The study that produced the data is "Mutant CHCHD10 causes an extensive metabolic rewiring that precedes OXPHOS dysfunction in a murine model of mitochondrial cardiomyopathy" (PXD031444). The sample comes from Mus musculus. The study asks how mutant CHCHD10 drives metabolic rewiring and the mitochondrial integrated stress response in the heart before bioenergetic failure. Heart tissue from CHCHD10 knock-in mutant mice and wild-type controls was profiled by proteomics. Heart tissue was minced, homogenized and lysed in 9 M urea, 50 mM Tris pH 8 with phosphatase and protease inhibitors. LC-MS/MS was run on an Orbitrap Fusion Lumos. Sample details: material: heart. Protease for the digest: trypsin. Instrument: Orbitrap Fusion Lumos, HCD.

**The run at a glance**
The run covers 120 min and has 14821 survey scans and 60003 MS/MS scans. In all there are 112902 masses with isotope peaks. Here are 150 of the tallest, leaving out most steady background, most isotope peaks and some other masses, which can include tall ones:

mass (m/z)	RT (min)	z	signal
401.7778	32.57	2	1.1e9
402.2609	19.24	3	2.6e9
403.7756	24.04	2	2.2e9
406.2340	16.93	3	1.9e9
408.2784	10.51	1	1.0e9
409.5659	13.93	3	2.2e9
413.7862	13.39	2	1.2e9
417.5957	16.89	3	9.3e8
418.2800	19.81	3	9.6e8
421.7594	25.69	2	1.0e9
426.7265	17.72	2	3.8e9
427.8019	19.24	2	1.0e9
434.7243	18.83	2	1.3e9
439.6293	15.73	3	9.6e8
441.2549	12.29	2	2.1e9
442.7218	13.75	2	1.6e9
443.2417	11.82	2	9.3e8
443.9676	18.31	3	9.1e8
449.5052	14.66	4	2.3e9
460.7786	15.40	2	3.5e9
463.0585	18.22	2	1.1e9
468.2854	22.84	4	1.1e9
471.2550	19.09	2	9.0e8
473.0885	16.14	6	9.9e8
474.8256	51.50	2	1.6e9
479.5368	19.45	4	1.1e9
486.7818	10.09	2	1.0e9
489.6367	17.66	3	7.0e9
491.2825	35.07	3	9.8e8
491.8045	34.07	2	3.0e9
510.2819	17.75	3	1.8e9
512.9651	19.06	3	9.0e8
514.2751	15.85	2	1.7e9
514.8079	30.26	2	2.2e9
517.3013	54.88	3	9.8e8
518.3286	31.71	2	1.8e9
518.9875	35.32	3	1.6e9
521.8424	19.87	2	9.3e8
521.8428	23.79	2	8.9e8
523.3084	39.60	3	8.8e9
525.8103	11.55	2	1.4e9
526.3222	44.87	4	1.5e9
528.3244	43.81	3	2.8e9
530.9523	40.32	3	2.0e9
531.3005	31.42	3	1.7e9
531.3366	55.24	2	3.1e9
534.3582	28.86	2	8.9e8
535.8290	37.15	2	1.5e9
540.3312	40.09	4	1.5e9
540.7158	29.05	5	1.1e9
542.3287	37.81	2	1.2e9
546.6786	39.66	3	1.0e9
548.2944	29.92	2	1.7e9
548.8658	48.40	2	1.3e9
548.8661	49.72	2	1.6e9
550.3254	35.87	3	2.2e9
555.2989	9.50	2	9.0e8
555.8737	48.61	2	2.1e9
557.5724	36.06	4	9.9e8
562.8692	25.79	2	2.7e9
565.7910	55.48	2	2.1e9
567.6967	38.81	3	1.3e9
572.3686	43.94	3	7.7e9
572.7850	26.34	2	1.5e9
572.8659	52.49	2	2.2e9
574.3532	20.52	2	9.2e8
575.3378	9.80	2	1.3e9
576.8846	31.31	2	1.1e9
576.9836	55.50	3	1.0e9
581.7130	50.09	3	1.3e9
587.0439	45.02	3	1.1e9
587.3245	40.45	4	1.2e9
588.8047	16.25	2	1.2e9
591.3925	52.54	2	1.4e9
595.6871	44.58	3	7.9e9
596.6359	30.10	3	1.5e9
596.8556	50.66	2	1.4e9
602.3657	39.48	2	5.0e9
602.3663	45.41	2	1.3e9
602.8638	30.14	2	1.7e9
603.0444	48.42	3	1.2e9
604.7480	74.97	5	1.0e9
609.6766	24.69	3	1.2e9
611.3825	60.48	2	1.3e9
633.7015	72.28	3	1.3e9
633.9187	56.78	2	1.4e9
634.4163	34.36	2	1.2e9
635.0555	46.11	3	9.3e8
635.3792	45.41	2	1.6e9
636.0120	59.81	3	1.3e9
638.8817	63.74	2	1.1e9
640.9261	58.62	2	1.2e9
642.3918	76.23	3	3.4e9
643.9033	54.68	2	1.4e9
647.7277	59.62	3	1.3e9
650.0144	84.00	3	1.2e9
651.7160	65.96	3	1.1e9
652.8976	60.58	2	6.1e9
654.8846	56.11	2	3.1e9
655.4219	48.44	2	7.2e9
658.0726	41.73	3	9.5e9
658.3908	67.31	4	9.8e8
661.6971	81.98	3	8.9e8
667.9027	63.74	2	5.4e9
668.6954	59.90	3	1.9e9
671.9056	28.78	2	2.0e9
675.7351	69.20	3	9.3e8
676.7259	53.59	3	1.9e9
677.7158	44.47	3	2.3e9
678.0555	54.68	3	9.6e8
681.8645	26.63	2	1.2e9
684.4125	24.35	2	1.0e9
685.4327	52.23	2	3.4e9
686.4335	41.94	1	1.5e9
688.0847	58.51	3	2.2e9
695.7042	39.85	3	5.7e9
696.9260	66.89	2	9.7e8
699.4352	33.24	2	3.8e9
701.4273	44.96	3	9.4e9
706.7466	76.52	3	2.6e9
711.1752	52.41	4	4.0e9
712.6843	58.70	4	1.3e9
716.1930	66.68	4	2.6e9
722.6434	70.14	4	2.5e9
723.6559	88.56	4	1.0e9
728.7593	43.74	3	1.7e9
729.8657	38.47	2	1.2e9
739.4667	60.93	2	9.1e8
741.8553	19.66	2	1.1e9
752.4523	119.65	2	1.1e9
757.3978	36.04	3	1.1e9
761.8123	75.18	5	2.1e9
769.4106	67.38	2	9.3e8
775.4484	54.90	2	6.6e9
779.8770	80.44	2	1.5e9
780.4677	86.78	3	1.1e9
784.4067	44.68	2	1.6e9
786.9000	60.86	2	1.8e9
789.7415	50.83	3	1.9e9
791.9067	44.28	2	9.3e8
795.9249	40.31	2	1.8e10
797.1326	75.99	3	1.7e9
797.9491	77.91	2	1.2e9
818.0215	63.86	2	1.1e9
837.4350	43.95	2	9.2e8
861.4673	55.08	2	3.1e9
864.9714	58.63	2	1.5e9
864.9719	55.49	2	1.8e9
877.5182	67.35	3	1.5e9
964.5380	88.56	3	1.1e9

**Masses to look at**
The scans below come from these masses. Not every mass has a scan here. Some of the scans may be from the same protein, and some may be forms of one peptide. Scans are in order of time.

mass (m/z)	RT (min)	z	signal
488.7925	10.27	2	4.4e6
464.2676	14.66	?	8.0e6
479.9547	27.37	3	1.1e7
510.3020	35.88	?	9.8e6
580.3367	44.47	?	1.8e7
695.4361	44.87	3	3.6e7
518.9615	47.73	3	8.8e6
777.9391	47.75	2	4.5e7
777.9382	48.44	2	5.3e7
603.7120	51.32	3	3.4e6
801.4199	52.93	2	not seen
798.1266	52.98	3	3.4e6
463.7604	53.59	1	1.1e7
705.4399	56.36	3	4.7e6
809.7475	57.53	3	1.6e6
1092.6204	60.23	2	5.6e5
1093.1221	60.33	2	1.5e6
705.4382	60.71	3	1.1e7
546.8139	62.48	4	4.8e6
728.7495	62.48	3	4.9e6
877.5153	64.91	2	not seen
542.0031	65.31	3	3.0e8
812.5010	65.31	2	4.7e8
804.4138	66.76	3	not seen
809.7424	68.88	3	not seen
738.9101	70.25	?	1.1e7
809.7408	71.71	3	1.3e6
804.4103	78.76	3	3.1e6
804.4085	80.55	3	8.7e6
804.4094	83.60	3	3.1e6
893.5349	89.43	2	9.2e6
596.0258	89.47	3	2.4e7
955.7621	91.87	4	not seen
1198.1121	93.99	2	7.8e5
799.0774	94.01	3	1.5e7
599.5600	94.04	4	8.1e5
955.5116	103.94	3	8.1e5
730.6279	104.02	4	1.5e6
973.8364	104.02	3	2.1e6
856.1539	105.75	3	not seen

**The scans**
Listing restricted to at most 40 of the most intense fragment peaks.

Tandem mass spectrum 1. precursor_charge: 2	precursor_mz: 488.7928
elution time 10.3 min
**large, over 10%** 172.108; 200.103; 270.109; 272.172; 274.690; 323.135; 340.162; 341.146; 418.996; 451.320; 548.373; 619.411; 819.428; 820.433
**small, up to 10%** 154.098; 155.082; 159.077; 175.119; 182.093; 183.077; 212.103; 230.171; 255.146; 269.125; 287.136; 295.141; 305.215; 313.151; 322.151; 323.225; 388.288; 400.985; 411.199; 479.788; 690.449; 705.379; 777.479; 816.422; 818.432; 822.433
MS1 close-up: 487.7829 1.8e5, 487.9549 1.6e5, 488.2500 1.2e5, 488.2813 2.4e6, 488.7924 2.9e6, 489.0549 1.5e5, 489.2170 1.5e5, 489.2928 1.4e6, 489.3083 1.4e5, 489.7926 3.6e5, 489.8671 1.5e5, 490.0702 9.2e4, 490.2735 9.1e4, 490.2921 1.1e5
Proposed peptides:
  AAQSAPK(tmtpro) (confidence 70%)
  AQASAPK(tmtpro) (confidence 25%)
The peaks leave doubt about the order of one residue pair.
Source protein: Chromatin target of PRMT1 protein (Chtop, Q9CY57), if the peptide is right
Fragment annotation (top candidate): 451.320 (y1 +K(tmtpro)), 548.373 (y2 +P), 619.411 (y3 +A), 340.162 (b4-H2O), 341.146 (b4-NH3), 411.199 (b5-H2O), 479.788 (parent-H2O^2+), 269.125 (AQS-H2O internal), 287.136 (AQS internal), 305.215 (intact tag)

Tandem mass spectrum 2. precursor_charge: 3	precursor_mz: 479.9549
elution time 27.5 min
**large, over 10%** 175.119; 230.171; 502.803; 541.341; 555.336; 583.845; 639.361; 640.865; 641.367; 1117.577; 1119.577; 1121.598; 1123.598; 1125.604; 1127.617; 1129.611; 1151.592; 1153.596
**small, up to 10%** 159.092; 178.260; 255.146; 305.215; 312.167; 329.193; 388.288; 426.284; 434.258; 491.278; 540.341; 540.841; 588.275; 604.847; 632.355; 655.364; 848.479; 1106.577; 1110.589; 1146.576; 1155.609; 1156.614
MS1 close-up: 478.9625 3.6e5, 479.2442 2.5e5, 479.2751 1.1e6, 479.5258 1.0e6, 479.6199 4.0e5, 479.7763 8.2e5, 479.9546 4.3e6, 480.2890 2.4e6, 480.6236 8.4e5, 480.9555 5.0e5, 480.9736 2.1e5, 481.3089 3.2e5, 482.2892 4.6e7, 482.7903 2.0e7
Proposed peptides:
  (tmtpro)-EGWK(tmtpro)GPR (confidence 90%)
Source protein: DAZ-associated protein 1 (Dazap1, Q3U878)
Fragment annotation: 175.119 (y1 +R), 329.193 (y3 +GP), 502.803 (y6^2+ +GWK(tmtpro)), 434.258 (b1 +(tmtpro)-E), 491.278 (b2 +G), 555.336 (b4^2+ +WK(tmtpro)), 583.845 (b5^2+ +G), 255.146 (y2-NH3), 312.167 (y3-NH3), 159.092 (imm(W)), 305.215 (intact tag)

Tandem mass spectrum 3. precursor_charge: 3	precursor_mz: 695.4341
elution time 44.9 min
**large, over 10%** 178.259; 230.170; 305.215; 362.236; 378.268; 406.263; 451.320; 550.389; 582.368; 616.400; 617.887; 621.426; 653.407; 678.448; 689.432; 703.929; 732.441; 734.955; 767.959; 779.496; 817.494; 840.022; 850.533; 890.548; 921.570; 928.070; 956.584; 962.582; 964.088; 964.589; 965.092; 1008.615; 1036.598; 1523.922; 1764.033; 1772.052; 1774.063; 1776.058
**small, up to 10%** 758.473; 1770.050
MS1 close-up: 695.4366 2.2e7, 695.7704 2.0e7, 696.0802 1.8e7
Proposed peptides:
  (tmtpro)-TPIK(tmtpro)DAATGAVK(tmtpro) (confidence 99%)
Source protein: Very long-chain specific acyl-CoA dehydrogenase, mitochondrial (Acadvl, P50544)
Fragment annotation: 451.320 (y1 +K(tmtpro)), 550.389 (y2 +V), 621.426 (y3 +A), 678.448 (y4 +G), 779.496 (y5 +T), 850.533 (y6 +A), 921.570 (y7 +A), 1036.598 (y8 +D), 734.955 (y9^2+ +K(tmtpro)), 840.022 (y11^2+ +PI), 406.263 (b1 +(tmtpro)-T), 616.400 (b3 +PI), 582.368 (b5^2+ +K(tmtpro)D), 617.887 (b6^2+ +A), 653.407 (b7^2+ +A), 703.929 (b8^2+ +T), 732.441 (b9^2+ +G), 767.959 (b10^2+ +A), 817.494 (b11^2+ +V), 378.268 (a1), 689.432 (parent-H2O^3+), 758.473 (PIK(tmtpro)D internal), 305.215 (intact tag)

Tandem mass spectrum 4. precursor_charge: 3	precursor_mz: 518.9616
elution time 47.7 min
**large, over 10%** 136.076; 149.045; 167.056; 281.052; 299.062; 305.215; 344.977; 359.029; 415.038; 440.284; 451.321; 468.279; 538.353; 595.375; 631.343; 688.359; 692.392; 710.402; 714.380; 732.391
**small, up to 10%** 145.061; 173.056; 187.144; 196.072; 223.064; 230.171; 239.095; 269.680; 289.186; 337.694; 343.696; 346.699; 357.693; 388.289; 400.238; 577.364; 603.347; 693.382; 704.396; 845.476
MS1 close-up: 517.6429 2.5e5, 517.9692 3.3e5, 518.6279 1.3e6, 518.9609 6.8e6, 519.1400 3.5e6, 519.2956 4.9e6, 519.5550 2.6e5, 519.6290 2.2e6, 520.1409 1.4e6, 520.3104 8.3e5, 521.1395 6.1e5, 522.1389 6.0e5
Proposed peptides:
  (tmtpro)-YYTLN(deam)GSK(tmtpro) (confidence 99%)
Source protein: Very long-chain specific acyl-CoA dehydrogenase, mitochondrial (Acadvl, P50544)
Fragment annotation: 451.321 (y1 +K(tmtpro)), 538.353 (y2 +S), 269.680 (y2^2+), 595.375 (y3 +G), 710.402 (y4 +N(deam)), 468.279 (b1 +(tmtpro)-Y), 631.343 (b2 +Y), 732.391 (b3 +T), 845.476 (b4 +L), 577.364 (y3-H2O), 289.186 (y3-H2O^2+), 692.392 (y4-H2O), 693.382 (y4-NH3), 346.699 (y4-H2O^2+), 714.380 (b3-H2O), 440.284 (a1), 603.347 (a2), 704.396 (a3), 145.061 (GS internal), 173.056 (N(deam)G internal), 136.076 (imm(Y)), 305.215 (intact tag)

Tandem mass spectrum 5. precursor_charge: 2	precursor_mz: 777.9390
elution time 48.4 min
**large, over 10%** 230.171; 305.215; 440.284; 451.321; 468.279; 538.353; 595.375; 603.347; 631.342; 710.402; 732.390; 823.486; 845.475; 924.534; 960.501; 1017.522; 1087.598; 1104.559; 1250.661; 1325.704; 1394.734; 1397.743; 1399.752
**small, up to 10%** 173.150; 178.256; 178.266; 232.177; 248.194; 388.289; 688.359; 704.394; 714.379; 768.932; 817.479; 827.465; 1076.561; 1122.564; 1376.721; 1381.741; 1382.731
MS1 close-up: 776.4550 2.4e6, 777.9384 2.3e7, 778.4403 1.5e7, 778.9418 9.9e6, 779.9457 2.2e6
The same neutral mass as scan 4, at another charge. Recurring here: that scan's b1, b2, b3, b4, y1, y2, y3 and y4.
Proposed peptides:
  (tmtpro)-YYTLN(deam)GSK(tmtpro) (confidence 99%)
Source protein: Very long-chain specific acyl-CoA dehydrogenase, mitochondrial (Acadvl, P50544)
Fragment annotation: 451.321 (y1 +K(tmtpro)), 538.353 (y2 +S), 595.375 (y3 +G), 710.402 (y4 +N(deam)), 823.486 (y5 +L), 924.534 (y6 +T), 1087.598 (y7 +Y), 468.279 (b1 +(tmtpro)-Y), 631.342 (b2 +Y), 732.390 (b3 +T), 845.475 (b4 +L), 960.501 (b5 +N(deam)), 1017.522 (b6 +G), 1104.559 (b7 +S), 714.379 (b3-H2O), 827.465 (b4-H2O), 440.284 (a1), 603.347 (a2), 704.394 (a3), 817.479 (a4), 1076.561 (a7), 768.932 (parent-H2O^2+), 305.215 (intact tag)

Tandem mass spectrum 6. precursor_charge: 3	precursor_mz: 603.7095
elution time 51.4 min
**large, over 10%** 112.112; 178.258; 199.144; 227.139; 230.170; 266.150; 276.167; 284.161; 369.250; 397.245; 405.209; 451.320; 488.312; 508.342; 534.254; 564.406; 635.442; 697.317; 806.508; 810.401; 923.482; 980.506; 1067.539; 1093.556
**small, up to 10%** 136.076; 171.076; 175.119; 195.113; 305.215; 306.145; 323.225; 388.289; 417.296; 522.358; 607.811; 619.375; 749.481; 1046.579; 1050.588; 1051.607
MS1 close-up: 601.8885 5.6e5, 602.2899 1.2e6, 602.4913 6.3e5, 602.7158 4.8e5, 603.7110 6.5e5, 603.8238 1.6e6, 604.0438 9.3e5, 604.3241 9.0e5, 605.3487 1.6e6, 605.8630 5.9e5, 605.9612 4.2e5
Proposed peptides:
  GK(tmtpro)ELTGLGNALK(tmtpro) (confidence 99%)
Source protein: Very long-chain specific acyl-CoA dehydrogenase, mitochondrial (Acadvl, P50544)
Fragment annotation: 451.320 (y1 +K(tmtpro)), 564.406 (y2 +L), 635.442 (y3 +A), 749.481 (y4 +N), 806.508 (y5 +G), 619.375 (b3 +GK(tmtpro)E), 305.215 (intact tag)

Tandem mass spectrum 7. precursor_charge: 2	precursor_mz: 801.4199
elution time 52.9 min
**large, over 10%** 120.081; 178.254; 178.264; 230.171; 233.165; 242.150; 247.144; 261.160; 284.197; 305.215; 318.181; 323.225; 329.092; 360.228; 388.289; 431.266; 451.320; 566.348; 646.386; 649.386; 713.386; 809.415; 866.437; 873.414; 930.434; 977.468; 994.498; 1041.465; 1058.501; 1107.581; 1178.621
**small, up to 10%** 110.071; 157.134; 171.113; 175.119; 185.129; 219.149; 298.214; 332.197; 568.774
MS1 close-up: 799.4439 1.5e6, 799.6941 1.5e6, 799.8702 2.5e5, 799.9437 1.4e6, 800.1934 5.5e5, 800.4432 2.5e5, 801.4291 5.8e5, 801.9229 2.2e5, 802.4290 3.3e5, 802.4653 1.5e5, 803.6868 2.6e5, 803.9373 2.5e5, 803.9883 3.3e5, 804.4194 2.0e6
Proposed peptides:
  LFVALQGC(cam)M(ox)DK(tmtpro) (confidence 99%)
Source protein: Very long-chain specific acyl-CoA dehydrogenase, mitochondrial (Acadvl, P50544)
Fragment annotation: 451.320 (y1 +K(tmtpro)), 566.348 (y2 +D), 713.386 (y3 +M(ox)), 873.414 (y4 +C(cam)), 930.434 (y5 +G), 1058.501 (y6 +Q), 261.160 (b2 +LF), 360.228 (b3 +V), 431.266 (b4 +A), 649.386 (y3-CH4SO), 809.415 (y4-CH4SO), 866.437 (y5-CH4SO), 994.498 (y6-CH4SO), 1041.465 (y6-NH3), 1107.581 (y7-CH4SO), 1178.621 (y8-CH4SO), 233.165 (a2), 157.134 (AL-CO internal), 171.113 (VA internal), 185.129 (AL internal), 219.149 (FV-CO internal), 242.150 (LQ internal), 247.144 (FV internal), 284.197 (VAL internal), 318.181 (FVA internal), 120.081 (imm(F)), 305.215 (intact tag)

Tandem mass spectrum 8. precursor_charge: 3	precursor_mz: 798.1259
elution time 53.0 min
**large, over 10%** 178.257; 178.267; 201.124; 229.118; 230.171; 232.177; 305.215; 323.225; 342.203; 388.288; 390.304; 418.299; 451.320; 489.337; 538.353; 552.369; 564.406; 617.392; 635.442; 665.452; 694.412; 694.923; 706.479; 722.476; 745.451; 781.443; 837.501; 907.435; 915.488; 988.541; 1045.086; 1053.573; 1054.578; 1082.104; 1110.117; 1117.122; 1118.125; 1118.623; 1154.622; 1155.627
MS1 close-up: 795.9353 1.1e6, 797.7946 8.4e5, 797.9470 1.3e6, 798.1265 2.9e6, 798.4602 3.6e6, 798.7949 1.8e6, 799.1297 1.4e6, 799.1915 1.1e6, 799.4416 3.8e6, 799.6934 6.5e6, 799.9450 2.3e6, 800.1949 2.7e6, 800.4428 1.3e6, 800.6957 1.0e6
Proposed peptides:
  (tmtpro)-LAQQMENRPSVQAALK(tmtpro) (confidence 99%)
Source protein: Chromatin target of PRMT1 protein (Chtop, Q9CY57)
Fragment annotation: 451.320 (y1 +K(tmtpro)), 564.406 (y2 +L), 635.442 (y3 +A), 706.479 (y4 +A), 418.299 (b1 +(tmtpro)-L), 489.337 (b2 +A), 617.392 (b3 +Q), 745.451 (b4 +Q), 390.304 (a1), 305.215 (intact tag)

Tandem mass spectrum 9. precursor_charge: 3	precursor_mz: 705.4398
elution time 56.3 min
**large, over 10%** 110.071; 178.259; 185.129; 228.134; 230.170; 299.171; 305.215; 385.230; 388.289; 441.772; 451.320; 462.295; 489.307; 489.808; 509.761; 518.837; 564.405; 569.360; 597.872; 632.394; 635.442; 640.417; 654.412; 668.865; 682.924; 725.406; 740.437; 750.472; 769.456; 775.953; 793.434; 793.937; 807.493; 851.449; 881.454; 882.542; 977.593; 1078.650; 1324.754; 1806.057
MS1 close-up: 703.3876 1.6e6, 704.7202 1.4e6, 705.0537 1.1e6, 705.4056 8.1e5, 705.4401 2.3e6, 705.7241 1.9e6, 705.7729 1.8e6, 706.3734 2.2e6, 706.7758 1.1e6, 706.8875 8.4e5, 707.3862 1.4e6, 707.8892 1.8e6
Relative to scan 6, this peptide measures about 305.19 Da heavier. The peaks in common include that scan's y1, y2 and y3.
Proposed peptides:
  (tmtpro)-GK(tmtpro)ELTGLGN(deam)ALK(tmtpro) (confidence 99%)
Source protein: Very long-chain specific acyl-CoA dehydrogenase, mitochondrial (Acadvl, P50544)
Fragment annotation: 451.320 (y1 +K(tmtpro)), 564.405 (y2 +L), 635.442 (y3 +A), 750.472 (y4 +N(deam)), 807.493 (y5 +G), 977.593 (y7 +GL), 489.307 (y7^2+), 1078.650 (y8 +T), 462.295 (b3^2+ +(tmtpro)-GK(tmtpro)E), 518.837 (b4^2+ +L), 569.360 (b5^2+ +T), 597.872 (b6^2+ +G), 654.412 (b7^2+ +L), 682.924 (b8^2+ +G), 740.437 (b9^2+ +N(deam)), 775.953 (b10^2+ +A), 185.129 (AL internal), 228.134 (GLG internal), 305.215 (intact tag), 489.808 (y7^2+ 13C)

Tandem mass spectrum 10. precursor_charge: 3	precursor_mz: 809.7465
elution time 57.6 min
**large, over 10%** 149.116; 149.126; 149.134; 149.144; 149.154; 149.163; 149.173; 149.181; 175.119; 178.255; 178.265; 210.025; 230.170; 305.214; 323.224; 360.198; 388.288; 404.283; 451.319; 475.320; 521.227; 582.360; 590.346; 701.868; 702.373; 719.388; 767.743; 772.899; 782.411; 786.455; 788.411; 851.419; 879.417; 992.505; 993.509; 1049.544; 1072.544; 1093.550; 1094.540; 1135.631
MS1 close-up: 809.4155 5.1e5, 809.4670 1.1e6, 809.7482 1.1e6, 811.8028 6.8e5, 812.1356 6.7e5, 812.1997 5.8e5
Proposed peptides:
  (tmtpro)-VADEC(cam)IQIM(ox)GGM(ox)GFMK(tmtpro) (confidence 90%)
Source protein: Very long-chain specific acyl-CoA dehydrogenase, mitochondrial (Acadvl, P50544)
Fragment annotation: 451.319 (y1 +K(tmtpro)), 582.360 (y2 +M), 786.455 (y4 +GF), 404.283 (b1 +(tmtpro)-V), 475.320 (b2 +A), 590.346 (b3 +D), 719.388 (b4 +E), 879.417 (b5 +C(cam)), 992.505 (b6 +I), 851.419 (a5), 788.411 (parent-CH4SO^3+), 305.214 (intact tag)

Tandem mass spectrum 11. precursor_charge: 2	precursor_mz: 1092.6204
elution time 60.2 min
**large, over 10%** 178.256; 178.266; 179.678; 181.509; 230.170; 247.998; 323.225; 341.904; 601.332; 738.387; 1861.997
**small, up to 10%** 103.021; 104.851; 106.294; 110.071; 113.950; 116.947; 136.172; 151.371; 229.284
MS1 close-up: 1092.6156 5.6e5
Proposed peptides:
  (tmtpro)-TGIGSGLSLSGIVHPELSR (confidence 60%)
Source protein: Very long-chain specific acyl-CoA dehydrogenase, mitochondrial (Acadvl, P50544), if the peptide is right
Fragment annotation: 601.332 (y5), 738.387 (y6 +H), 110.071 (imm(H))

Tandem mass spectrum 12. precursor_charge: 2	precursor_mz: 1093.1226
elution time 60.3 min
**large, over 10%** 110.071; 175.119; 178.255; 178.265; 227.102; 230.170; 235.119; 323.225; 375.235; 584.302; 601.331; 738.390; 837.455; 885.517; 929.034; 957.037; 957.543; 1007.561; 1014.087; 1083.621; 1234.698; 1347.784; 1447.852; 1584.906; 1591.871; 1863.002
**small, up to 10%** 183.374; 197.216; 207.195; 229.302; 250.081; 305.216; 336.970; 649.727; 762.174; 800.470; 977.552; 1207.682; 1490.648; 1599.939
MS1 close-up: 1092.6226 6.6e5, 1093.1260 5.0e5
Proposed peptides:
  (tmtpro)-TGIGSGLSLSGIVHPELSR via the M+1 peak (confidence 90%)
Source protein: Very long-chain specific acyl-CoA dehydrogenase, mitochondrial (Acadvl, P50544)
Fragment annotation: 175.119 (y1 +R), 375.235 (y3 +LS), 601.331 (y5 +PE), 738.390 (y6 +H), 837.455 (y7 +V), 1007.561 (y9 +GI), 1207.682 (y11 +LS), 977.552 (b8), 1234.698 (b11 +LSG), 1347.784 (b12 +I), 584.302 (y5-NH3), 1083.621 (parent-H2O^2+), 110.071 (imm(H)), 305.216 (intact tag)

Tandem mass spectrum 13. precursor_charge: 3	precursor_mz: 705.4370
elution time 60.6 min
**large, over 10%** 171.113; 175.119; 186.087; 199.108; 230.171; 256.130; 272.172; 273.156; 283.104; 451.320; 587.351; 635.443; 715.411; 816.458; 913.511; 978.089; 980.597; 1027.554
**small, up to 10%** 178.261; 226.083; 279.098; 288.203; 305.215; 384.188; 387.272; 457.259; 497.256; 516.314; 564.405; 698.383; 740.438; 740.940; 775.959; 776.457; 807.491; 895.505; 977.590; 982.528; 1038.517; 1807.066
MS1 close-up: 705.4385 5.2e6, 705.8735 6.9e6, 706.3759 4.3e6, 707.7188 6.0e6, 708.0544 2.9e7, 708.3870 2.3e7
Same precursor as scan 9, but 4 min later. The peaks in common include scan 9's b9^2+, b10^2+, y1, y2, y3, y5 and y7.
Proposed peptides:
  (tmtpro)-GK(tmtpro)ELTGLGN(deam)ALK(tmtpro) (confidence 70%)
Source protein: Very long-chain specific acyl-CoA dehydrogenase, mitochondrial (Acadvl, P50544), if the peptide is right
Fragment annotation: 451.320 (y1 +K(tmtpro)), 564.405 (y2 +L), 635.443 (y3 +A), 807.491 (y5 +GN(deam)), 977.590 (y7 +GL), 740.438 (b9^2+), 775.959 (b10^2+ +A), 305.215 (intact tag), 740.940 (b9^2+ 13C), 776.457 (b10^2+ 13C)

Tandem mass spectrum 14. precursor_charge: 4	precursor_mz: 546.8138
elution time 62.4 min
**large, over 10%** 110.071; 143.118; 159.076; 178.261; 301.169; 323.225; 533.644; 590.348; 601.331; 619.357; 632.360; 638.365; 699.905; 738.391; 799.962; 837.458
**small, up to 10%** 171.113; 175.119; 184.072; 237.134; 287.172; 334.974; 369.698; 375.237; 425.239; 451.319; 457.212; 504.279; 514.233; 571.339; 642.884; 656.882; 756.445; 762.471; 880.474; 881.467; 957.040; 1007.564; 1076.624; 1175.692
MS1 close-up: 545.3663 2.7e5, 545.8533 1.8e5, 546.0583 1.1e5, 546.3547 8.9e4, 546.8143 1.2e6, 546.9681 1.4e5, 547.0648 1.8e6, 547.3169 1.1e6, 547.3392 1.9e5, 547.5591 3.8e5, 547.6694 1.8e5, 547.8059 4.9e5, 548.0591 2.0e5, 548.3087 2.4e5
Proposed peptides:
  (tmtpro)-TGIGSGLSLSGIVHPELSR (confidence 90%)
Source protein: Very long-chain specific acyl-CoA dehydrogenase, mitochondrial (Acadvl, P50544)
Fragment annotation: 175.119 (y1 +R), 375.237 (y3 +LS), 504.279 (y4 +E), 601.331 (y5 +P), 301.169 (y5^2+), 738.391 (y6 +H), 369.698 (y6^2+), 837.458 (y7 +V), 1007.564 (y9 +GI), 143.118 (GI-CO internal), 171.113 (GI internal), 237.134 (VH internal), 110.071 (imm(H))

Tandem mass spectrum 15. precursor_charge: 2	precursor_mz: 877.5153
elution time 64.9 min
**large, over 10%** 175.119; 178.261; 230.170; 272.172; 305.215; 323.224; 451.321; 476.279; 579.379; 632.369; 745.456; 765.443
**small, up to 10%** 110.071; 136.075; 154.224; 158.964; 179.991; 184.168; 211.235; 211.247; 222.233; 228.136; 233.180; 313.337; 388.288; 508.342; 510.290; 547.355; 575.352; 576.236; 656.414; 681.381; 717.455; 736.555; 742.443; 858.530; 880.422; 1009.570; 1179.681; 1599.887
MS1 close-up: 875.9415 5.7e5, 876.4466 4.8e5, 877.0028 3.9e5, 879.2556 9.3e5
Proposed peptides:
  (tmtpro)-GNVGLLMGEAGK(tmtpro) (confidence 99%)
Source protein: Very long-chain specific acyl-CoA dehydrogenase, mitochondrial (Acadvl, P50544)
Fragment annotation: 451.321 (y1 +K(tmtpro)), 508.342 (y2 +G), 579.379 (y3 +A), 765.443 (y5 +GE), 1009.570 (y7 +LM), 1179.681 (y9 +GL), 476.279 (b2 +(tmtpro)-GN), 575.352 (b3 +V), 632.369 (b4 +G), 745.456 (b5 +L), 858.530 (b6 +L), 547.355 (a3), 717.455 (a5), 305.215 (intact tag)

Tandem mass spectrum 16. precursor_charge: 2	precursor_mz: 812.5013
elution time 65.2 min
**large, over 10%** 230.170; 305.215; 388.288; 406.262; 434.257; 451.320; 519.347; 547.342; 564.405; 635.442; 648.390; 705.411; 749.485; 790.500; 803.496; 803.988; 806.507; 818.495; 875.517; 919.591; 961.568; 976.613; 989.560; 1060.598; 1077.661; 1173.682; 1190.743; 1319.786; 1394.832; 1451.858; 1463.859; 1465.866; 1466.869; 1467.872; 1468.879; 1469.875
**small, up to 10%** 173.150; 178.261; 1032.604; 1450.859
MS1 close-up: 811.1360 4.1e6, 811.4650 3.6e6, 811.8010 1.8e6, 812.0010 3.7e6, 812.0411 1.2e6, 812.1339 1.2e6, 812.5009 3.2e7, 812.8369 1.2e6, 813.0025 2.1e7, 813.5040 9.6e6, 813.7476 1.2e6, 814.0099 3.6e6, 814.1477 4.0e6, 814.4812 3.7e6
Compared with scan 6, this peptide measures about 185.12 Da lighter. Recurring here: scan 6's y1, y2, y3, y4 and y5. Moved by the same mass: scan 6's b3 to 434.257 (b1 here).
Proposed peptides:
  (tmtpro)-ELTGLGNALK(tmtpro) (confidence 99%)
Source protein: Very long-chain specific acyl-CoA dehydrogenase, mitochondrial (Acadvl, P50544)
Fragment annotation: 451.320 (y1 +K(tmtpro)), 564.405 (y2 +L), 635.442 (y3 +A), 749.485 (y4 +N), 806.507 (y5 +G), 919.591 (y6 +L), 976.613 (y7 +G), 1077.661 (y8 +T), 1190.743 (y9 +L), 434.257 (b1 +(tmtpro)-E), 547.342 (b2 +L), 648.390 (b3 +T), 705.411 (b4 +G), 818.495 (b5 +L), 875.517 (b6 +G), 989.560 (b7 +N), 1060.598 (b8 +A), 1173.682 (b9 +L), 406.262 (a1), 519.347 (a2), 790.500 (a5), 961.568 (a7), 1032.604 (a8), 803.496 (parent-H2O^2+), 803.988 (parent-NH3^2+), 305.215 (intact tag)

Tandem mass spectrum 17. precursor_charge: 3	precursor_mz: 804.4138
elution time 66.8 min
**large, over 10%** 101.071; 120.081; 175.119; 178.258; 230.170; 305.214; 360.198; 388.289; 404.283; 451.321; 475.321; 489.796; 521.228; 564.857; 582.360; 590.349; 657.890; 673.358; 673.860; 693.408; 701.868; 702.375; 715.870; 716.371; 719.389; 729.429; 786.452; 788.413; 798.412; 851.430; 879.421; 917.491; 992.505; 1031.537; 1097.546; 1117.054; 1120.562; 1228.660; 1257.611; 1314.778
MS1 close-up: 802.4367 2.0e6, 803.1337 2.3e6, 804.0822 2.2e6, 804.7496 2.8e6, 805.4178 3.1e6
Against scan 10, this peptide measures about 16.00 Da lighter. Shared peaks include scan 10's b2, b3, b4, b5, b6, y1, y2 and y4.
Proposed peptides:
  (tmtpro)-VADEC(cam)IQIM(ox)GGMGFMK(tmtpro) (confidence 90%)
Source protein: Very long-chain specific acyl-CoA dehydrogenase, mitochondrial (Acadvl, P50544)
Fragment annotation: 451.321 (y1 +K(tmtpro)), 582.360 (y2 +M), 729.429 (y3 +F), 786.452 (y4 +G), 917.491 (y5 +M), 1031.537 (y7 +GG), 404.283 (b1 +(tmtpro)-V), 475.321 (b2 +A), 590.349 (b3 +D), 719.389 (b4 +E), 879.421 (b5 +C(cam)), 992.505 (b6 +I), 1120.562 (b7 +Q), 851.430 (a5), 798.412 (parent-H2O^3+), 101.071 (imm(Q)), 120.081 (imm(F)), 305.214 (intact tag)

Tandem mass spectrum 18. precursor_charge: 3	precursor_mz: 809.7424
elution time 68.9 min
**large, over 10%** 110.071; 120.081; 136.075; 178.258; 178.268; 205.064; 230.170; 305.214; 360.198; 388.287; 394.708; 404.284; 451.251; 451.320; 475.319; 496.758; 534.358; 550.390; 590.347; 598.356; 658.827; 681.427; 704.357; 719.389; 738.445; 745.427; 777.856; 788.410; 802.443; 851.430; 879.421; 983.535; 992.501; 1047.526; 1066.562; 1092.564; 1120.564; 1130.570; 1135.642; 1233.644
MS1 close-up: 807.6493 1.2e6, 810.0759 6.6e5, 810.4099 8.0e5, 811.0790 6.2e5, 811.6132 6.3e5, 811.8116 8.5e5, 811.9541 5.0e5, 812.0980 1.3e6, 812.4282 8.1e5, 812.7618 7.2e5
The same precursor as scan 10, but 11 min later. A modification may sit on another residue here, which would move the fragments between the two sites. Recurring here: scan 10's b1, b2, b3, b4, b5, b6 and y1.
Proposed peptides:
  (tmtpro)-VADEC(cam)IQIM(ox)GGMGFM(ox)K(tmtpro) (confidence 98%)
Source protein: Very long-chain specific acyl-CoA dehydrogenase, mitochondrial (Acadvl, P50544)
Fragment annotation: 451.320 (y1 +K(tmtpro)), 598.356 (y2 +M(ox)), 745.427 (y3 +F), 802.443 (y4 +G), 1047.526 (y7 +GGM), 404.284 (b1 +(tmtpro)-V), 475.319 (b2 +A), 590.347 (b3 +D), 719.389 (b4 +E), 879.421 (b5 +C(cam)), 992.501 (b6 +I), 1120.564 (b7 +Q), 1233.644 (b8 +I), 534.358 (y2-CH4SO), 681.427 (y3-CH4SO), 738.445 (y4-CH4SO), 983.535 (y7-CH4SO), 1130.570 (y8-CH4SO), 851.430 (a5), 1092.564 (a7), 788.410 (parent-CH4SO^3+), 205.064 (M(ox)G internal), 120.081 (imm(F)), 305.214 (intact tag)

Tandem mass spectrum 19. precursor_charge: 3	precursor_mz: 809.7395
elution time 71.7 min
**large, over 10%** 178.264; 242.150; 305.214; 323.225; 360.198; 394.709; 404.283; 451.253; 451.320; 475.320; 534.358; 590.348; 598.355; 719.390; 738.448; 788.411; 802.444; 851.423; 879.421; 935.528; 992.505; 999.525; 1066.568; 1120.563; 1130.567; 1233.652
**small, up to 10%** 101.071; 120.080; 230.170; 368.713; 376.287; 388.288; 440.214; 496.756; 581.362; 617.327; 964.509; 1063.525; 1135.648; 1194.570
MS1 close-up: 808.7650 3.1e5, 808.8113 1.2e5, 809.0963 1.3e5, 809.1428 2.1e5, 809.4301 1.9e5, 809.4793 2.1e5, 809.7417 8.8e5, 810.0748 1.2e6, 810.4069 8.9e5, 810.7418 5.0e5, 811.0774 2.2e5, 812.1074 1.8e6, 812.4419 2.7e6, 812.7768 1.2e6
The same precursor as scan 18, but 3 min later. A modification may sit on another residue here, which would move the fragments between the two sites. The peaks in common include that scan's b4, b5, b6, b7, b8, y1, y2 and y4.
Proposed peptides:
  (tmtpro)-VADEC(cam)IQIMGGM(ox)GFM(ox)K(tmtpro) (confidence 98%)
Source protein: Very long-chain specific acyl-CoA dehydrogenase, mitochondrial (Acadvl, P50544)
Fragment annotation: 451.320 (y1 +K(tmtpro)), 598.355 (y2 +M(ox)), 802.444 (y4 +GF), 1063.525 (y7 +GGM(ox)), 1194.570 (y8 +M), 404.283 (b1 +(tmtpro)-V), 475.320 (b2 +A), 590.348 (b3 +D), 719.390 (b4 +E), 879.421 (b5 +C(cam)), 992.505 (b6 +I), 1120.563 (b7 +Q), 1233.652 (b8 +I), 534.358 (y2-CH4SO), 738.448 (y4-CH4SO), 999.525 (y7-CH4SO), 1130.567 (y8-CH4SO), 376.287 (a1), 851.423 (a5), 964.509 (a6), 788.411 (parent-CH4SO^3+), 242.150 (IQ internal), 101.071 (imm(Q)), 120.080 (imm(F)), 305.214 (intact tag)

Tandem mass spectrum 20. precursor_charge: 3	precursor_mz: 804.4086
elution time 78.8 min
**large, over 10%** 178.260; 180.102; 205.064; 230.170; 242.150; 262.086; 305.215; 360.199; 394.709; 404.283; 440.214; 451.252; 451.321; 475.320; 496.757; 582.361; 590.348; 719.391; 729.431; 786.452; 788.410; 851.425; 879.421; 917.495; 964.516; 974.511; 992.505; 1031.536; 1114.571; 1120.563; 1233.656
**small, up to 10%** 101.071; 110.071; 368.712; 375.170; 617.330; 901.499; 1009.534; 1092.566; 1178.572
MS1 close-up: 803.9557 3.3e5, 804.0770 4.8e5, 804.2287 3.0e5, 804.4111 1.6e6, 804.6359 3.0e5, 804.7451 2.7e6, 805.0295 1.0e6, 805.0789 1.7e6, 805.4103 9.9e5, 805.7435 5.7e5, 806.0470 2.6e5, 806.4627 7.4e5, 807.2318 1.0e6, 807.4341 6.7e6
Same precursor as scan 17, but 12 min later. The peaks in common include scan 17's b6, b7, y1, y2, y3, y4, y5 and y7.
Proposed peptides:
  (tmtpro)-VADEC(cam)IQIM(ox)GGMGFMK(tmtpro) (confidence 99%)
Source protein: Very long-chain specific acyl-CoA dehydrogenase, mitochondrial (Acadvl, P50544)
Fragment annotation: 451.321 (y1 +K(tmtpro)), 582.361 (y2 +M), 729.431 (y3 +F), 786.452 (y4 +G), 917.495 (y5 +M), 974.511 (y6 +G), 1031.536 (y7 +G), 1178.572 (y8 +M(ox)), 404.283 (b1 +(tmtpro)-V), 475.320 (b2 +A), 590.348 (b3 +D), 719.391 (b4 +E), 879.421 (b5 +C(cam)), 992.505 (b6 +I), 1120.563 (b7 +Q), 1233.656 (b8 +I), 1114.571 (y8-CH4SO), 851.425 (a5), 964.516 (a6), 1092.566 (a7), 205.064 (M(ox)G internal), 242.150 (IQ internal), 262.086 (M(ox)GG internal), 375.170 (IM(ox)GG internal), 101.071 (imm(Q)), 305.215 (intact tag)

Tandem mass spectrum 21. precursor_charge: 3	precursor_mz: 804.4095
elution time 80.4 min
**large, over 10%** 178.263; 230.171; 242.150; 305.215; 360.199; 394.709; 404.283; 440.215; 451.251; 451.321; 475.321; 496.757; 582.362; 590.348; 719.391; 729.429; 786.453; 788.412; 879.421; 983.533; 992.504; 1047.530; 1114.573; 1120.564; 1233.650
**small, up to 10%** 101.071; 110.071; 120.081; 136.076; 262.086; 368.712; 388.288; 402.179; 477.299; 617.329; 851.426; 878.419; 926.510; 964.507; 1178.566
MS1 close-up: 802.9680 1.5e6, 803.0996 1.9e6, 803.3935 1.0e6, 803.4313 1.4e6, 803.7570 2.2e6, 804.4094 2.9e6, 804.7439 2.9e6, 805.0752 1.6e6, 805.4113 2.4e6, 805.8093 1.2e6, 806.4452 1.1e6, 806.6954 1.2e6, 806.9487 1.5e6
The same precursor as scan 20, but 2 min later. A modification may sit on another residue here, which would move the fragments between the two sites. The peaks in common include scan 20's b6, b7, b8, y1, y2, y3, y4 and y8.
Proposed peptides:
  (tmtpro)-VADEC(cam)IQIMGGM(ox)GFMK(tmtpro) (confidence 98%)
Source protein: Very long-chain specific acyl-CoA dehydrogenase, mitochondrial (Acadvl, P50544)
Fragment annotation: 451.321 (y1 +K(tmtpro)), 582.362 (y2 +M), 729.429 (y3 +F), 786.453 (y4 +G), 1047.530 (y7 +GGM(ox)), 1178.566 (y8 +M), 404.283 (b1 +(tmtpro)-V), 475.321 (b2 +A), 590.348 (b3 +D), 719.391 (b4 +E), 879.421 (b5 +C(cam)), 992.504 (b6 +I), 1120.564 (b7 +Q), 1233.650 (b8 +I), 926.510 (y6-CH4SO), 983.533 (y7-CH4SO), 1114.573 (y8-CH4SO), 851.426 (a5), 964.507 (a6), 242.150 (IQ internal), 262.086 (GGM(ox) internal), 402.179 (C(cam)IQ internal), 101.071 (imm(Q)), 120.081 (imm(F)), 305.215 (intact tag)

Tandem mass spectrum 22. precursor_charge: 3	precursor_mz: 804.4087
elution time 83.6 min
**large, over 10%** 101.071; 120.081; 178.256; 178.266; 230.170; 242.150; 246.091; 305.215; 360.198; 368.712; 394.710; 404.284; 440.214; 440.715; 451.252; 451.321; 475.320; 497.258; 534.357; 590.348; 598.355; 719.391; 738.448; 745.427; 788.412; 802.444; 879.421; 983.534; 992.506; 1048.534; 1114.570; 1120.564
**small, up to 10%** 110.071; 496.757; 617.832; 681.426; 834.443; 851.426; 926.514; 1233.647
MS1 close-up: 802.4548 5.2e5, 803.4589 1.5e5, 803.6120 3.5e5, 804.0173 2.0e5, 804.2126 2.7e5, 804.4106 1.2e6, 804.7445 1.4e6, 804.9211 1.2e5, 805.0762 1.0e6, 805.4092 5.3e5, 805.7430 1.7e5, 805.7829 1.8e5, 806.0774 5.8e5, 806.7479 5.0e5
Same precursor as scan 20, but 5 min later. A modification may sit on another residue here, which would move the fragments between the two sites. The peaks in common include that scan's b2, b3, b4, b5, b6, b7, b8 and y1.
Proposed peptides:
  (tmtpro)-VADEC(cam)IQIMGGMGFM(ox)K(tmtpro) (confidence 99%)
Source protein: Very long-chain specific acyl-CoA dehydrogenase, mitochondrial (Acadvl, P50544)
Fragment annotation: 451.321 (y1 +K(tmtpro)), 598.355 (y2 +M(ox)), 745.427 (y3 +F), 802.444 (y4 +G), 404.284 (b1 +(tmtpro)-V), 475.320 (b2 +A), 590.348 (b3 +D), 719.391 (b4 +E), 879.421 (b5 +C(cam)), 992.506 (b6 +I), 1120.564 (b7 +Q), 1233.647 (b8 +I), 534.357 (y2-CH4SO), 681.426 (y3-CH4SO), 738.448 (y4-CH4SO), 926.514 (y6-CH4SO), 983.534 (y7-CH4SO), 1114.570 (y8-CH4SO), 851.426 (a5), 242.150 (IQ internal), 246.091 (MGG internal), 101.071 (imm(Q)), 120.081 (imm(F)), 305.215 (intact tag)

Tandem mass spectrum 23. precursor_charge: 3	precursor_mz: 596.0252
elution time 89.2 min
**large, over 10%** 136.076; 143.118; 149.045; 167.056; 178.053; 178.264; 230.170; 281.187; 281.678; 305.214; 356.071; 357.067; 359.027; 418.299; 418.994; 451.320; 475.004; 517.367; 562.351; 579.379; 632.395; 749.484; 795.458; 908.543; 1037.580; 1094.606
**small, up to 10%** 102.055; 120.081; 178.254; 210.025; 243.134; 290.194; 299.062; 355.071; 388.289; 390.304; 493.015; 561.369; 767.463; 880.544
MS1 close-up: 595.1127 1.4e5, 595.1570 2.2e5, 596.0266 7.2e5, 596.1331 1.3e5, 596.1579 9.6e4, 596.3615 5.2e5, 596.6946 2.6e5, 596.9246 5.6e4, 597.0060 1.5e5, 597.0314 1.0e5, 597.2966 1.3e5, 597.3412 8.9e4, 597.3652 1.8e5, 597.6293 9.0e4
Proposed peptides:
  (tmtpro)-LVDYLEGIQK(tmtpro) (confidence 99%)
Source protein: Cytochrome c oxidase assembly factor 7 (Coa7, Q921H9)
Fragment annotation: 451.320 (y1 +K(tmtpro)), 579.379 (y2 +Q), 290.194 (y2^2+), 749.484 (y4 +GI), 418.299 (b1 +(tmtpro)-L), 517.367 (b2 +V), 632.395 (b3 +D), 795.458 (b4 +Y), 908.543 (b5 +L), 1037.580 (b6 +E), 1094.606 (b7 +G), 561.369 (y2-H2O), 562.351 (y2-NH3), 281.678 (y2-NH3^2+), 390.304 (a1), 767.463 (a4), 880.544 (a5), 243.134 (LE internal), 102.055 (imm(E)), 136.076 (imm(Y)), 305.214 (intact tag)

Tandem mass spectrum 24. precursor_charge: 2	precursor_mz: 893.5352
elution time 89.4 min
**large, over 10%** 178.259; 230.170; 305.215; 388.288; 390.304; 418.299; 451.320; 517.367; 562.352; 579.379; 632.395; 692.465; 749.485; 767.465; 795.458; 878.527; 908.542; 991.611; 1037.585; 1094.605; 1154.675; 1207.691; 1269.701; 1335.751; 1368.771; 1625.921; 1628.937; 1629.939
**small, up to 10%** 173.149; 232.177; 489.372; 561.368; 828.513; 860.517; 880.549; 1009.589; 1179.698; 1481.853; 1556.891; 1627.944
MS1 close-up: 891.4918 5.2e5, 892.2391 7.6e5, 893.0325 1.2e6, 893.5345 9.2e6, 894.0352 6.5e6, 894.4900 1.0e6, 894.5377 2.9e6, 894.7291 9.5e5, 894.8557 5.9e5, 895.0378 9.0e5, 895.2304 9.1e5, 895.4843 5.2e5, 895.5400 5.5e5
Same neutral mass as scan 23, in a different charge state and at about the same time. Recurring here: that scan's b3, b4, b5, b6, b7, y1, y2 and y4.
Proposed peptides:
  (tmtpro)-LVDYLEGIQK(tmtpro) (confidence 99%)
Source protein: Cytochrome c oxidase assembly factor 7 (Coa7, Q921H9)
Fragment annotation: 451.320 (y1 +K(tmtpro)), 579.379 (y2 +Q), 692.465 (y3 +I), 749.485 (y4 +G), 878.527 (y5 +E), 991.611 (y6 +L), 1154.675 (y7 +Y), 1269.701 (y8 +D), 1368.771 (y9 +V), 418.299 (b1 +(tmtpro)-L), 517.367 (b2 +V), 632.395 (b3 +D), 795.458 (b4 +Y), 908.542 (b5 +L), 1037.585 (b6 +E), 1094.605 (b7 +G), 1207.691 (b8 +I), 1335.751 (b9 +Q), 561.368 (y2-H2O), 562.352 (y2-NH3), 860.517 (y5-H2O), 390.304 (a1), 489.372 (a2), 767.465 (a4), 880.549 (a5), 1009.589 (a6), 1179.698 (a8), 305.215 (intact tag)

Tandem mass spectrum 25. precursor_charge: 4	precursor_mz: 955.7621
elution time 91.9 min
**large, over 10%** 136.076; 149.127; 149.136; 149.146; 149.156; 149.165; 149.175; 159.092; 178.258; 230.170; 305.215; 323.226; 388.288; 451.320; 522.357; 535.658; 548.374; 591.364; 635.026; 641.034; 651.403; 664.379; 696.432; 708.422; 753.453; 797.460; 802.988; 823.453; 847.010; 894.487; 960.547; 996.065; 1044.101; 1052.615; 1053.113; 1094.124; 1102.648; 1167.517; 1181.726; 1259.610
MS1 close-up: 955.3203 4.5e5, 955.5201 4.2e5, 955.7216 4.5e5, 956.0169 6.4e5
Proposed peptides:
  (tmtpro)-AMELK(tmtpro)PLNVSNNALVWTASDYADGEAK(tmtpro) (confidence 90%)
Source protein: E3 SUMO-protein ligase RanBP2 (Ranbp2, Q9ERU9)
Fragment annotation: 451.320 (y1 +K(tmtpro)), 522.357 (y2 +A), 651.403 (y3 +E), 708.422 (y4 +G), 823.453 (y5 +D), 894.487 (y6 +A), 1259.610 (y9 +SDY), 1181.726 (b5), 591.364 (b5^2+), 696.432 (b7^2+ +PL), 753.453 (b8^2+ +N), 802.988 (b9^2+ +V), 960.547 (b12^2+ +SNN), 996.065 (b13^2+ +A), 1052.615 (b14^2+ +L), 1044.101 (b14-NH3^2+), 136.076 (imm(Y)), 159.092 (imm(W)), 305.215 (intact tag), 1053.113 (b14^2+ 13C)

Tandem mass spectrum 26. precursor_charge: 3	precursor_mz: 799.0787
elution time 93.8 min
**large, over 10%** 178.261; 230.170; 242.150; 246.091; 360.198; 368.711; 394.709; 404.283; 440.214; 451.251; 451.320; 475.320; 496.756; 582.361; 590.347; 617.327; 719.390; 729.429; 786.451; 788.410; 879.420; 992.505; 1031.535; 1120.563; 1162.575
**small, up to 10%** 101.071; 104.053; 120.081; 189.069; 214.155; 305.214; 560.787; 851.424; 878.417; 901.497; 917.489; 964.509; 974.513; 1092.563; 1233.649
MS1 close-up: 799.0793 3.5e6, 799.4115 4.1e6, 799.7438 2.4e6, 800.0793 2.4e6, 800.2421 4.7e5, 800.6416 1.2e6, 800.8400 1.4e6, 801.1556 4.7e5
Compared with scan 20, this peptide measures about 15.99 Da lighter. Shared peaks include scan 20's b8, y1, y2, y3, y4, y5, y6 and y7. Moved by the same mass: scan 20's y8 to 1162.575.
Proposed peptides:
  (tmtpro)-VADEC(cam)IQIMGGMGFMK(tmtpro) (confidence 99%)
Source protein: Very long-chain specific acyl-CoA dehydrogenase, mitochondrial (Acadvl, P50544)
Fragment annotation: 451.320 (y1 +K(tmtpro)), 582.361 (y2 +M), 729.429 (y3 +F), 786.451 (y4 +G), 917.489 (y5 +M), 974.513 (y6 +G), 1031.535 (y7 +G), 1162.575 (y8 +M), 404.283 (b1 +(tmtpro)-V), 475.320 (b2 +A), 590.347 (b3 +D), 719.390 (b4 +E), 879.420 (b5 +C(cam)), 992.505 (b6 +I), 1120.563 (b7 +Q), 1233.649 (b8 +I), 851.424 (a5), 964.509 (a6), 1092.563 (a7), 189.069 (MG internal), 214.155 (IQ-CO internal), 242.150 (IQ internal), 246.091 (MGG internal), 101.071 (imm(Q)), 104.053 (imm(M)), 120.081 (imm(F)), 305.214 (intact tag)

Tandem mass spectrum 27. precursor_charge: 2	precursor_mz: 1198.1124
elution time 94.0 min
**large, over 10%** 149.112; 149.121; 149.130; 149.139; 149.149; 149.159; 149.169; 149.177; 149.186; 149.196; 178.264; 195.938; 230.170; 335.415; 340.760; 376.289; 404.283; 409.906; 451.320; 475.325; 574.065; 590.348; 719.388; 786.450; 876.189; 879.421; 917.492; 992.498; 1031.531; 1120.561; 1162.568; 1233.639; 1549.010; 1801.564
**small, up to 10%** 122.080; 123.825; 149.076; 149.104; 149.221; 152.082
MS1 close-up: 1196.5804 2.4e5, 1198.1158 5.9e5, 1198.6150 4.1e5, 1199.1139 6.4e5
The same neutral mass as scan 26, at another charge and at about the same time. Recurring here: scan 26's b6, b7, b8, y1, y4, y5, y7 and y8.
Proposed peptides:
  (tmtpro)-VADEC(cam)IQIMGGMGFMK(tmtpro) (confidence 99%)
Source protein: Very long-chain specific acyl-CoA dehydrogenase, mitochondrial (Acadvl, P50544)
Fragment annotation: 451.320 (y1 +K(tmtpro)), 786.450 (y4 +GFM), 917.492 (y5 +M), 1031.531 (y7 +GG), 1162.568 (y8 +M), 404.283 (b1 +(tmtpro)-V), 475.325 (b2 +A), 590.348 (b3 +D), 719.388 (b4 +E), 879.421 (b5 +C(cam)), 992.498 (b6 +I), 1120.561 (b7 +Q), 1233.639 (b8 +I), 376.289 (a1)

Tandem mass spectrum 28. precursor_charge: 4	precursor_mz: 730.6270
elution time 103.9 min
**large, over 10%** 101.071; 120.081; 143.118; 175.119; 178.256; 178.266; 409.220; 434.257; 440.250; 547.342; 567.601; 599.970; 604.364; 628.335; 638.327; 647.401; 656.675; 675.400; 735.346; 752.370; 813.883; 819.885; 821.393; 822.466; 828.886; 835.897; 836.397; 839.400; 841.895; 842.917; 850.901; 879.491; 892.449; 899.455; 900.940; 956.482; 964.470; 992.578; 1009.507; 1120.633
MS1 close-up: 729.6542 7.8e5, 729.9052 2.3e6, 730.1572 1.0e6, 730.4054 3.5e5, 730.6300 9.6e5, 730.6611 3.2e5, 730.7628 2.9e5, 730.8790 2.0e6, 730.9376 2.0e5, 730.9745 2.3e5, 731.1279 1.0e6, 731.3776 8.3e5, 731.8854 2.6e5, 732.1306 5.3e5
Proposed peptides:
  (tmtpro)-ELGAFGLQVPSELGGLGLSNTQYAR with a calcium ion in place of two protons (+37.947 Da); the site is not settled (confidence 90%)
Source protein: Very long-chain specific acyl-CoA dehydrogenase, mitochondrial (Acadvl, P50544)
Fragment annotation: 175.119 (y1 +R), 409.220 (y3 +YA), 638.327 (y5 +TQ), 752.370 (y6 +N), 839.400 (y7 +S), 1009.507 (y9 +GL), 850.901 (y16^2+), 964.470 (y18^2+ +QV), 434.257 (b1 +(tmtpro)-E), 547.342 (b2 +L), 604.364 (b3 +G), 675.400 (b4 +A), 822.466 (b5 +F), 879.491 (b6 +G), 992.578 (b7 +L), 1120.633 (b8 +Q), 735.346 (y6-NH3), 821.393 (y7-H2O), 841.895 (y16-H2O^2+), 647.401 (a4), 101.071 (imm(Q)), 120.081 (imm(F))

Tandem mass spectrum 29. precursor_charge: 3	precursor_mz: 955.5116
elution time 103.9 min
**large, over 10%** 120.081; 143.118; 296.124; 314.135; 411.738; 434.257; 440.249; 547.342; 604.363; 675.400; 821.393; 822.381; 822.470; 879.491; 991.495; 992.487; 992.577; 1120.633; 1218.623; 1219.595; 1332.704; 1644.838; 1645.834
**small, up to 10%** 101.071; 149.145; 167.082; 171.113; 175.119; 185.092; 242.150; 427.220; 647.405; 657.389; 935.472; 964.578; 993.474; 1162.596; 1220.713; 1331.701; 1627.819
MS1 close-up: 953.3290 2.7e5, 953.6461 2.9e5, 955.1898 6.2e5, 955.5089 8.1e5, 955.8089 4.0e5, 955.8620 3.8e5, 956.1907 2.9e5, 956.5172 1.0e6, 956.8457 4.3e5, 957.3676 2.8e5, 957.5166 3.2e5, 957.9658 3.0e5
Proposed peptides:
  (tmtpro)-ELGAFGLQVPSELGGLGLSN(-nh3)TQYAR (confidence 45%)
  (tmtpro)-ELGAFGLQVPSELGGLGLSNTQ(-nh3)YAR (confidence 25%)
Same sequence; the site is what is uncertain.
Source protein: Very long-chain specific acyl-CoA dehydrogenase, mitochondrial (Acadvl, P50544), if the peptide is right
Fragment annotation (top candidate): 175.119 (y1 +R), 822.381 (y7), 992.487 (y9 +GL), 1162.596 (y11 +GL), 1332.704 (y13 +LG), 1645.834 (y16 +PSE), 434.257 (b1 +(tmtpro)-E), 547.342 (b2 +L), 604.363 (b3 +G), 675.400 (b4 +A), 822.470 (b5 +F), 879.491 (b6 +G), 992.577 (b7 +L), 1120.633 (b8 +Q), 1627.819 (y16-H2O), 657.389 (b4-H2O), 647.405 (a4), 964.578 (a7), 143.118 (LG-CO internal), 167.082 (PS-H2O internal), 171.113 (LG internal), 185.092 (PS internal), 242.150 (LQ internal), 296.124 (PSE-H2O internal), 314.135 (PSE internal), 427.220 (PSEL internal), 101.071 (imm(Q)), 120.081 (imm(F))

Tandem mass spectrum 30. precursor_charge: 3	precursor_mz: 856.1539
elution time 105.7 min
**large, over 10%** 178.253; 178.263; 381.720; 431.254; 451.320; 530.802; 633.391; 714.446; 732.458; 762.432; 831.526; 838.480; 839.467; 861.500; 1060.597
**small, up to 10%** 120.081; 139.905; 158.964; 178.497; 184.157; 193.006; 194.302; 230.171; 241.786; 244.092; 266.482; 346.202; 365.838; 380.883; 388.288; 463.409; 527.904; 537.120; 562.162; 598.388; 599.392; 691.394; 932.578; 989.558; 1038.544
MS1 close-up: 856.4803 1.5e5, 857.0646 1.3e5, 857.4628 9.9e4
Proposed peptides:
  (tmtpro)-SGELAVQALDQFATVVE(-h2o)AK(tmtpro) (confidence 85%)
Source protein: Very long-chain specific acyl-CoA dehydrogenase, mitochondrial (Acadvl, P50544)
Fragment annotation: 451.320 (y1 +K(tmtpro)), 633.391 (y3 +E(-h2o)A), 732.458 (y4 +V), 831.526 (y5 +V), 932.578 (y6 +T), 691.394 (b4), 762.432 (b5 +A), 861.500 (b6 +V), 989.558 (b7 +Q), 1060.597 (b8 +A), 714.446 (y4-H2O), 431.254 (b2-H2O), 244.092 (DQ internal), 120.081 (imm(F))

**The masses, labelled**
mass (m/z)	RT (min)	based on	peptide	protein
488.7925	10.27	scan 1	AAQSAPK(tmtpro) (uncertain)	Chtop, if the peptide is right
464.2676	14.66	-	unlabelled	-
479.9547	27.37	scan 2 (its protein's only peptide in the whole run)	(tmtpro)-EGWK(tmtpro)GPR	Dazap1 (rests on one peptide)
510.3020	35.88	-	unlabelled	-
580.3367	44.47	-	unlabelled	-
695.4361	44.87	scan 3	(tmtpro)-TPIK(tmtpro)DAATGAVK(tmtpro)	Acadvl
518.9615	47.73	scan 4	(tmtpro)-YYTLN(deam)GSK(tmtpro)	Acadvl
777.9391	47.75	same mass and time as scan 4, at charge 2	(tmtpro)-YYTLN(deam)GSK(tmtpro)	Acadvl
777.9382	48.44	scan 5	(tmtpro)-YYTLN(deam)GSK(tmtpro)	Acadvl
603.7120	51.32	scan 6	GK(tmtpro)ELTGLGNALK(tmtpro)	Acadvl
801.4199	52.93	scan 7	LFVALQGC(cam)M(ox)DK(tmtpro)	Acadvl
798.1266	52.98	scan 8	(tmtpro)-LAQQMENRPSVQAALK(tmtpro)	Chtop
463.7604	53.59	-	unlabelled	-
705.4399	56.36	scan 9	(tmtpro)-GK(tmtpro)ELTGLGN(deam)ALK(tmtpro)	Acadvl
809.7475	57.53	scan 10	(tmtpro)-VADEC(cam)IQIM(ox)GGM(ox)GFMK(tmtpro)	Acadvl
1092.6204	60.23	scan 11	(tmtpro)-TGIGSGLSLSGIVHPELSR (uncertain)	Acadvl, if the peptide is right
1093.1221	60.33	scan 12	(tmtpro)-TGIGSGLSLSGIVHPELSR via the M+1 peak	Acadvl
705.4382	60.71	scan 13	(tmtpro)-GK(tmtpro)ELTGLGN(deam)ALK(tmtpro) (uncertain)	Acadvl, if the peptide is right
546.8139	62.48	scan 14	(tmtpro)-TGIGSGLSLSGIVHPELSR	Acadvl
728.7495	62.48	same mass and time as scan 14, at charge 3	(tmtpro)-TGIGSGLSLSGIVHPELSR	Acadvl
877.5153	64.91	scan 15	(tmtpro)-GNVGLLMGEAGK(tmtpro)	Acadvl
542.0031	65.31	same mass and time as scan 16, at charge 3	(tmtpro)-ELTGLGNALK(tmtpro)	Acadvl
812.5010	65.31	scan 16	(tmtpro)-ELTGLGNALK(tmtpro)	Acadvl
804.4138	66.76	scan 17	(tmtpro)-VADEC(cam)IQIM(ox)GGMGFMK(tmtpro)	Acadvl
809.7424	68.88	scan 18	(tmtpro)-VADEC(cam)IQIM(ox)GGMGFM(ox)K(tmtpro)	Acadvl
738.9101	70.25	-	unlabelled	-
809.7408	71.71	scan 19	(tmtpro)-VADEC(cam)IQIMGGM(ox)GFM(ox)K(tmtpro)	Acadvl
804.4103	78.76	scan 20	(tmtpro)-VADEC(cam)IQIM(ox)GGMGFMK(tmtpro)	Acadvl
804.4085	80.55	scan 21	(tmtpro)-VADEC(cam)IQIMGGM(ox)GFMK(tmtpro)	Acadvl
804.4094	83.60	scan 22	(tmtpro)-VADEC(cam)IQIMGGMGFM(ox)K(tmtpro)	Acadvl
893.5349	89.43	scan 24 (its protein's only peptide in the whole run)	(tmtpro)-LVDYLEGIQK(tmtpro)	Coa7 (rests on one peptide)
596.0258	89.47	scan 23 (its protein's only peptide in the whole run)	(tmtpro)-LVDYLEGIQK(tmtpro)	Coa7 (rests on one peptide)
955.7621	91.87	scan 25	(tmtpro)-AMELK(tmtpro)PLNVSNNALVWTASDYADGEAK(tmtpro)	Ranbp2
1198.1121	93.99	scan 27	(tmtpro)-VADEC(cam)IQIMGGMGFMK(tmtpro)	Acadvl
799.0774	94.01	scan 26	(tmtpro)-VADEC(cam)IQIMGGMGFMK(tmtpro)	Acadvl
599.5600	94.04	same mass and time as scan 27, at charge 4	(tmtpro)-VADEC(cam)IQIMGGMGFMK(tmtpro)	Acadvl
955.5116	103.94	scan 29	(tmtpro)-ELGAFGLQVPSELGGLGLSN(-nh3)TQYAR (only a guess)	Acadvl, if the peptide is right
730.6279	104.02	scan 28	(tmtpro)-ELGAFGLQVPSELGGLGLSNTQYAR + a calcium ion in place of two protons (+37.947 Da) (site open)	Acadvl
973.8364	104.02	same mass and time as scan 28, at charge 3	(tmtpro)-ELGAFGLQVPSELGGLGLSNTQYAR, carrying a calcium ion in place of two protons (+37.947 Da) at an undetermined site	Acadvl
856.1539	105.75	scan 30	(tmtpro)-SGELAVQALDQFATVVE(-h2o)AK(tmtpro)	Acadvl

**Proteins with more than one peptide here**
- Scans 3, 4, 5, 6, 7, 9, 10, 12, 14, 15, 16, 17, 18, 19, 20, 21, 22, 26, 27, 28 and 30: 10 peptides of Very long-chain specific acyl-CoA dehydrogenase, mitochondrial (Acadvl, P50544). These scans cover residues 139-163, 241-248, 266-277, 430-445, 471-493, 497-508 and 514-551 of its 656 residues. Scans 11, 13 and 29 may belong here too.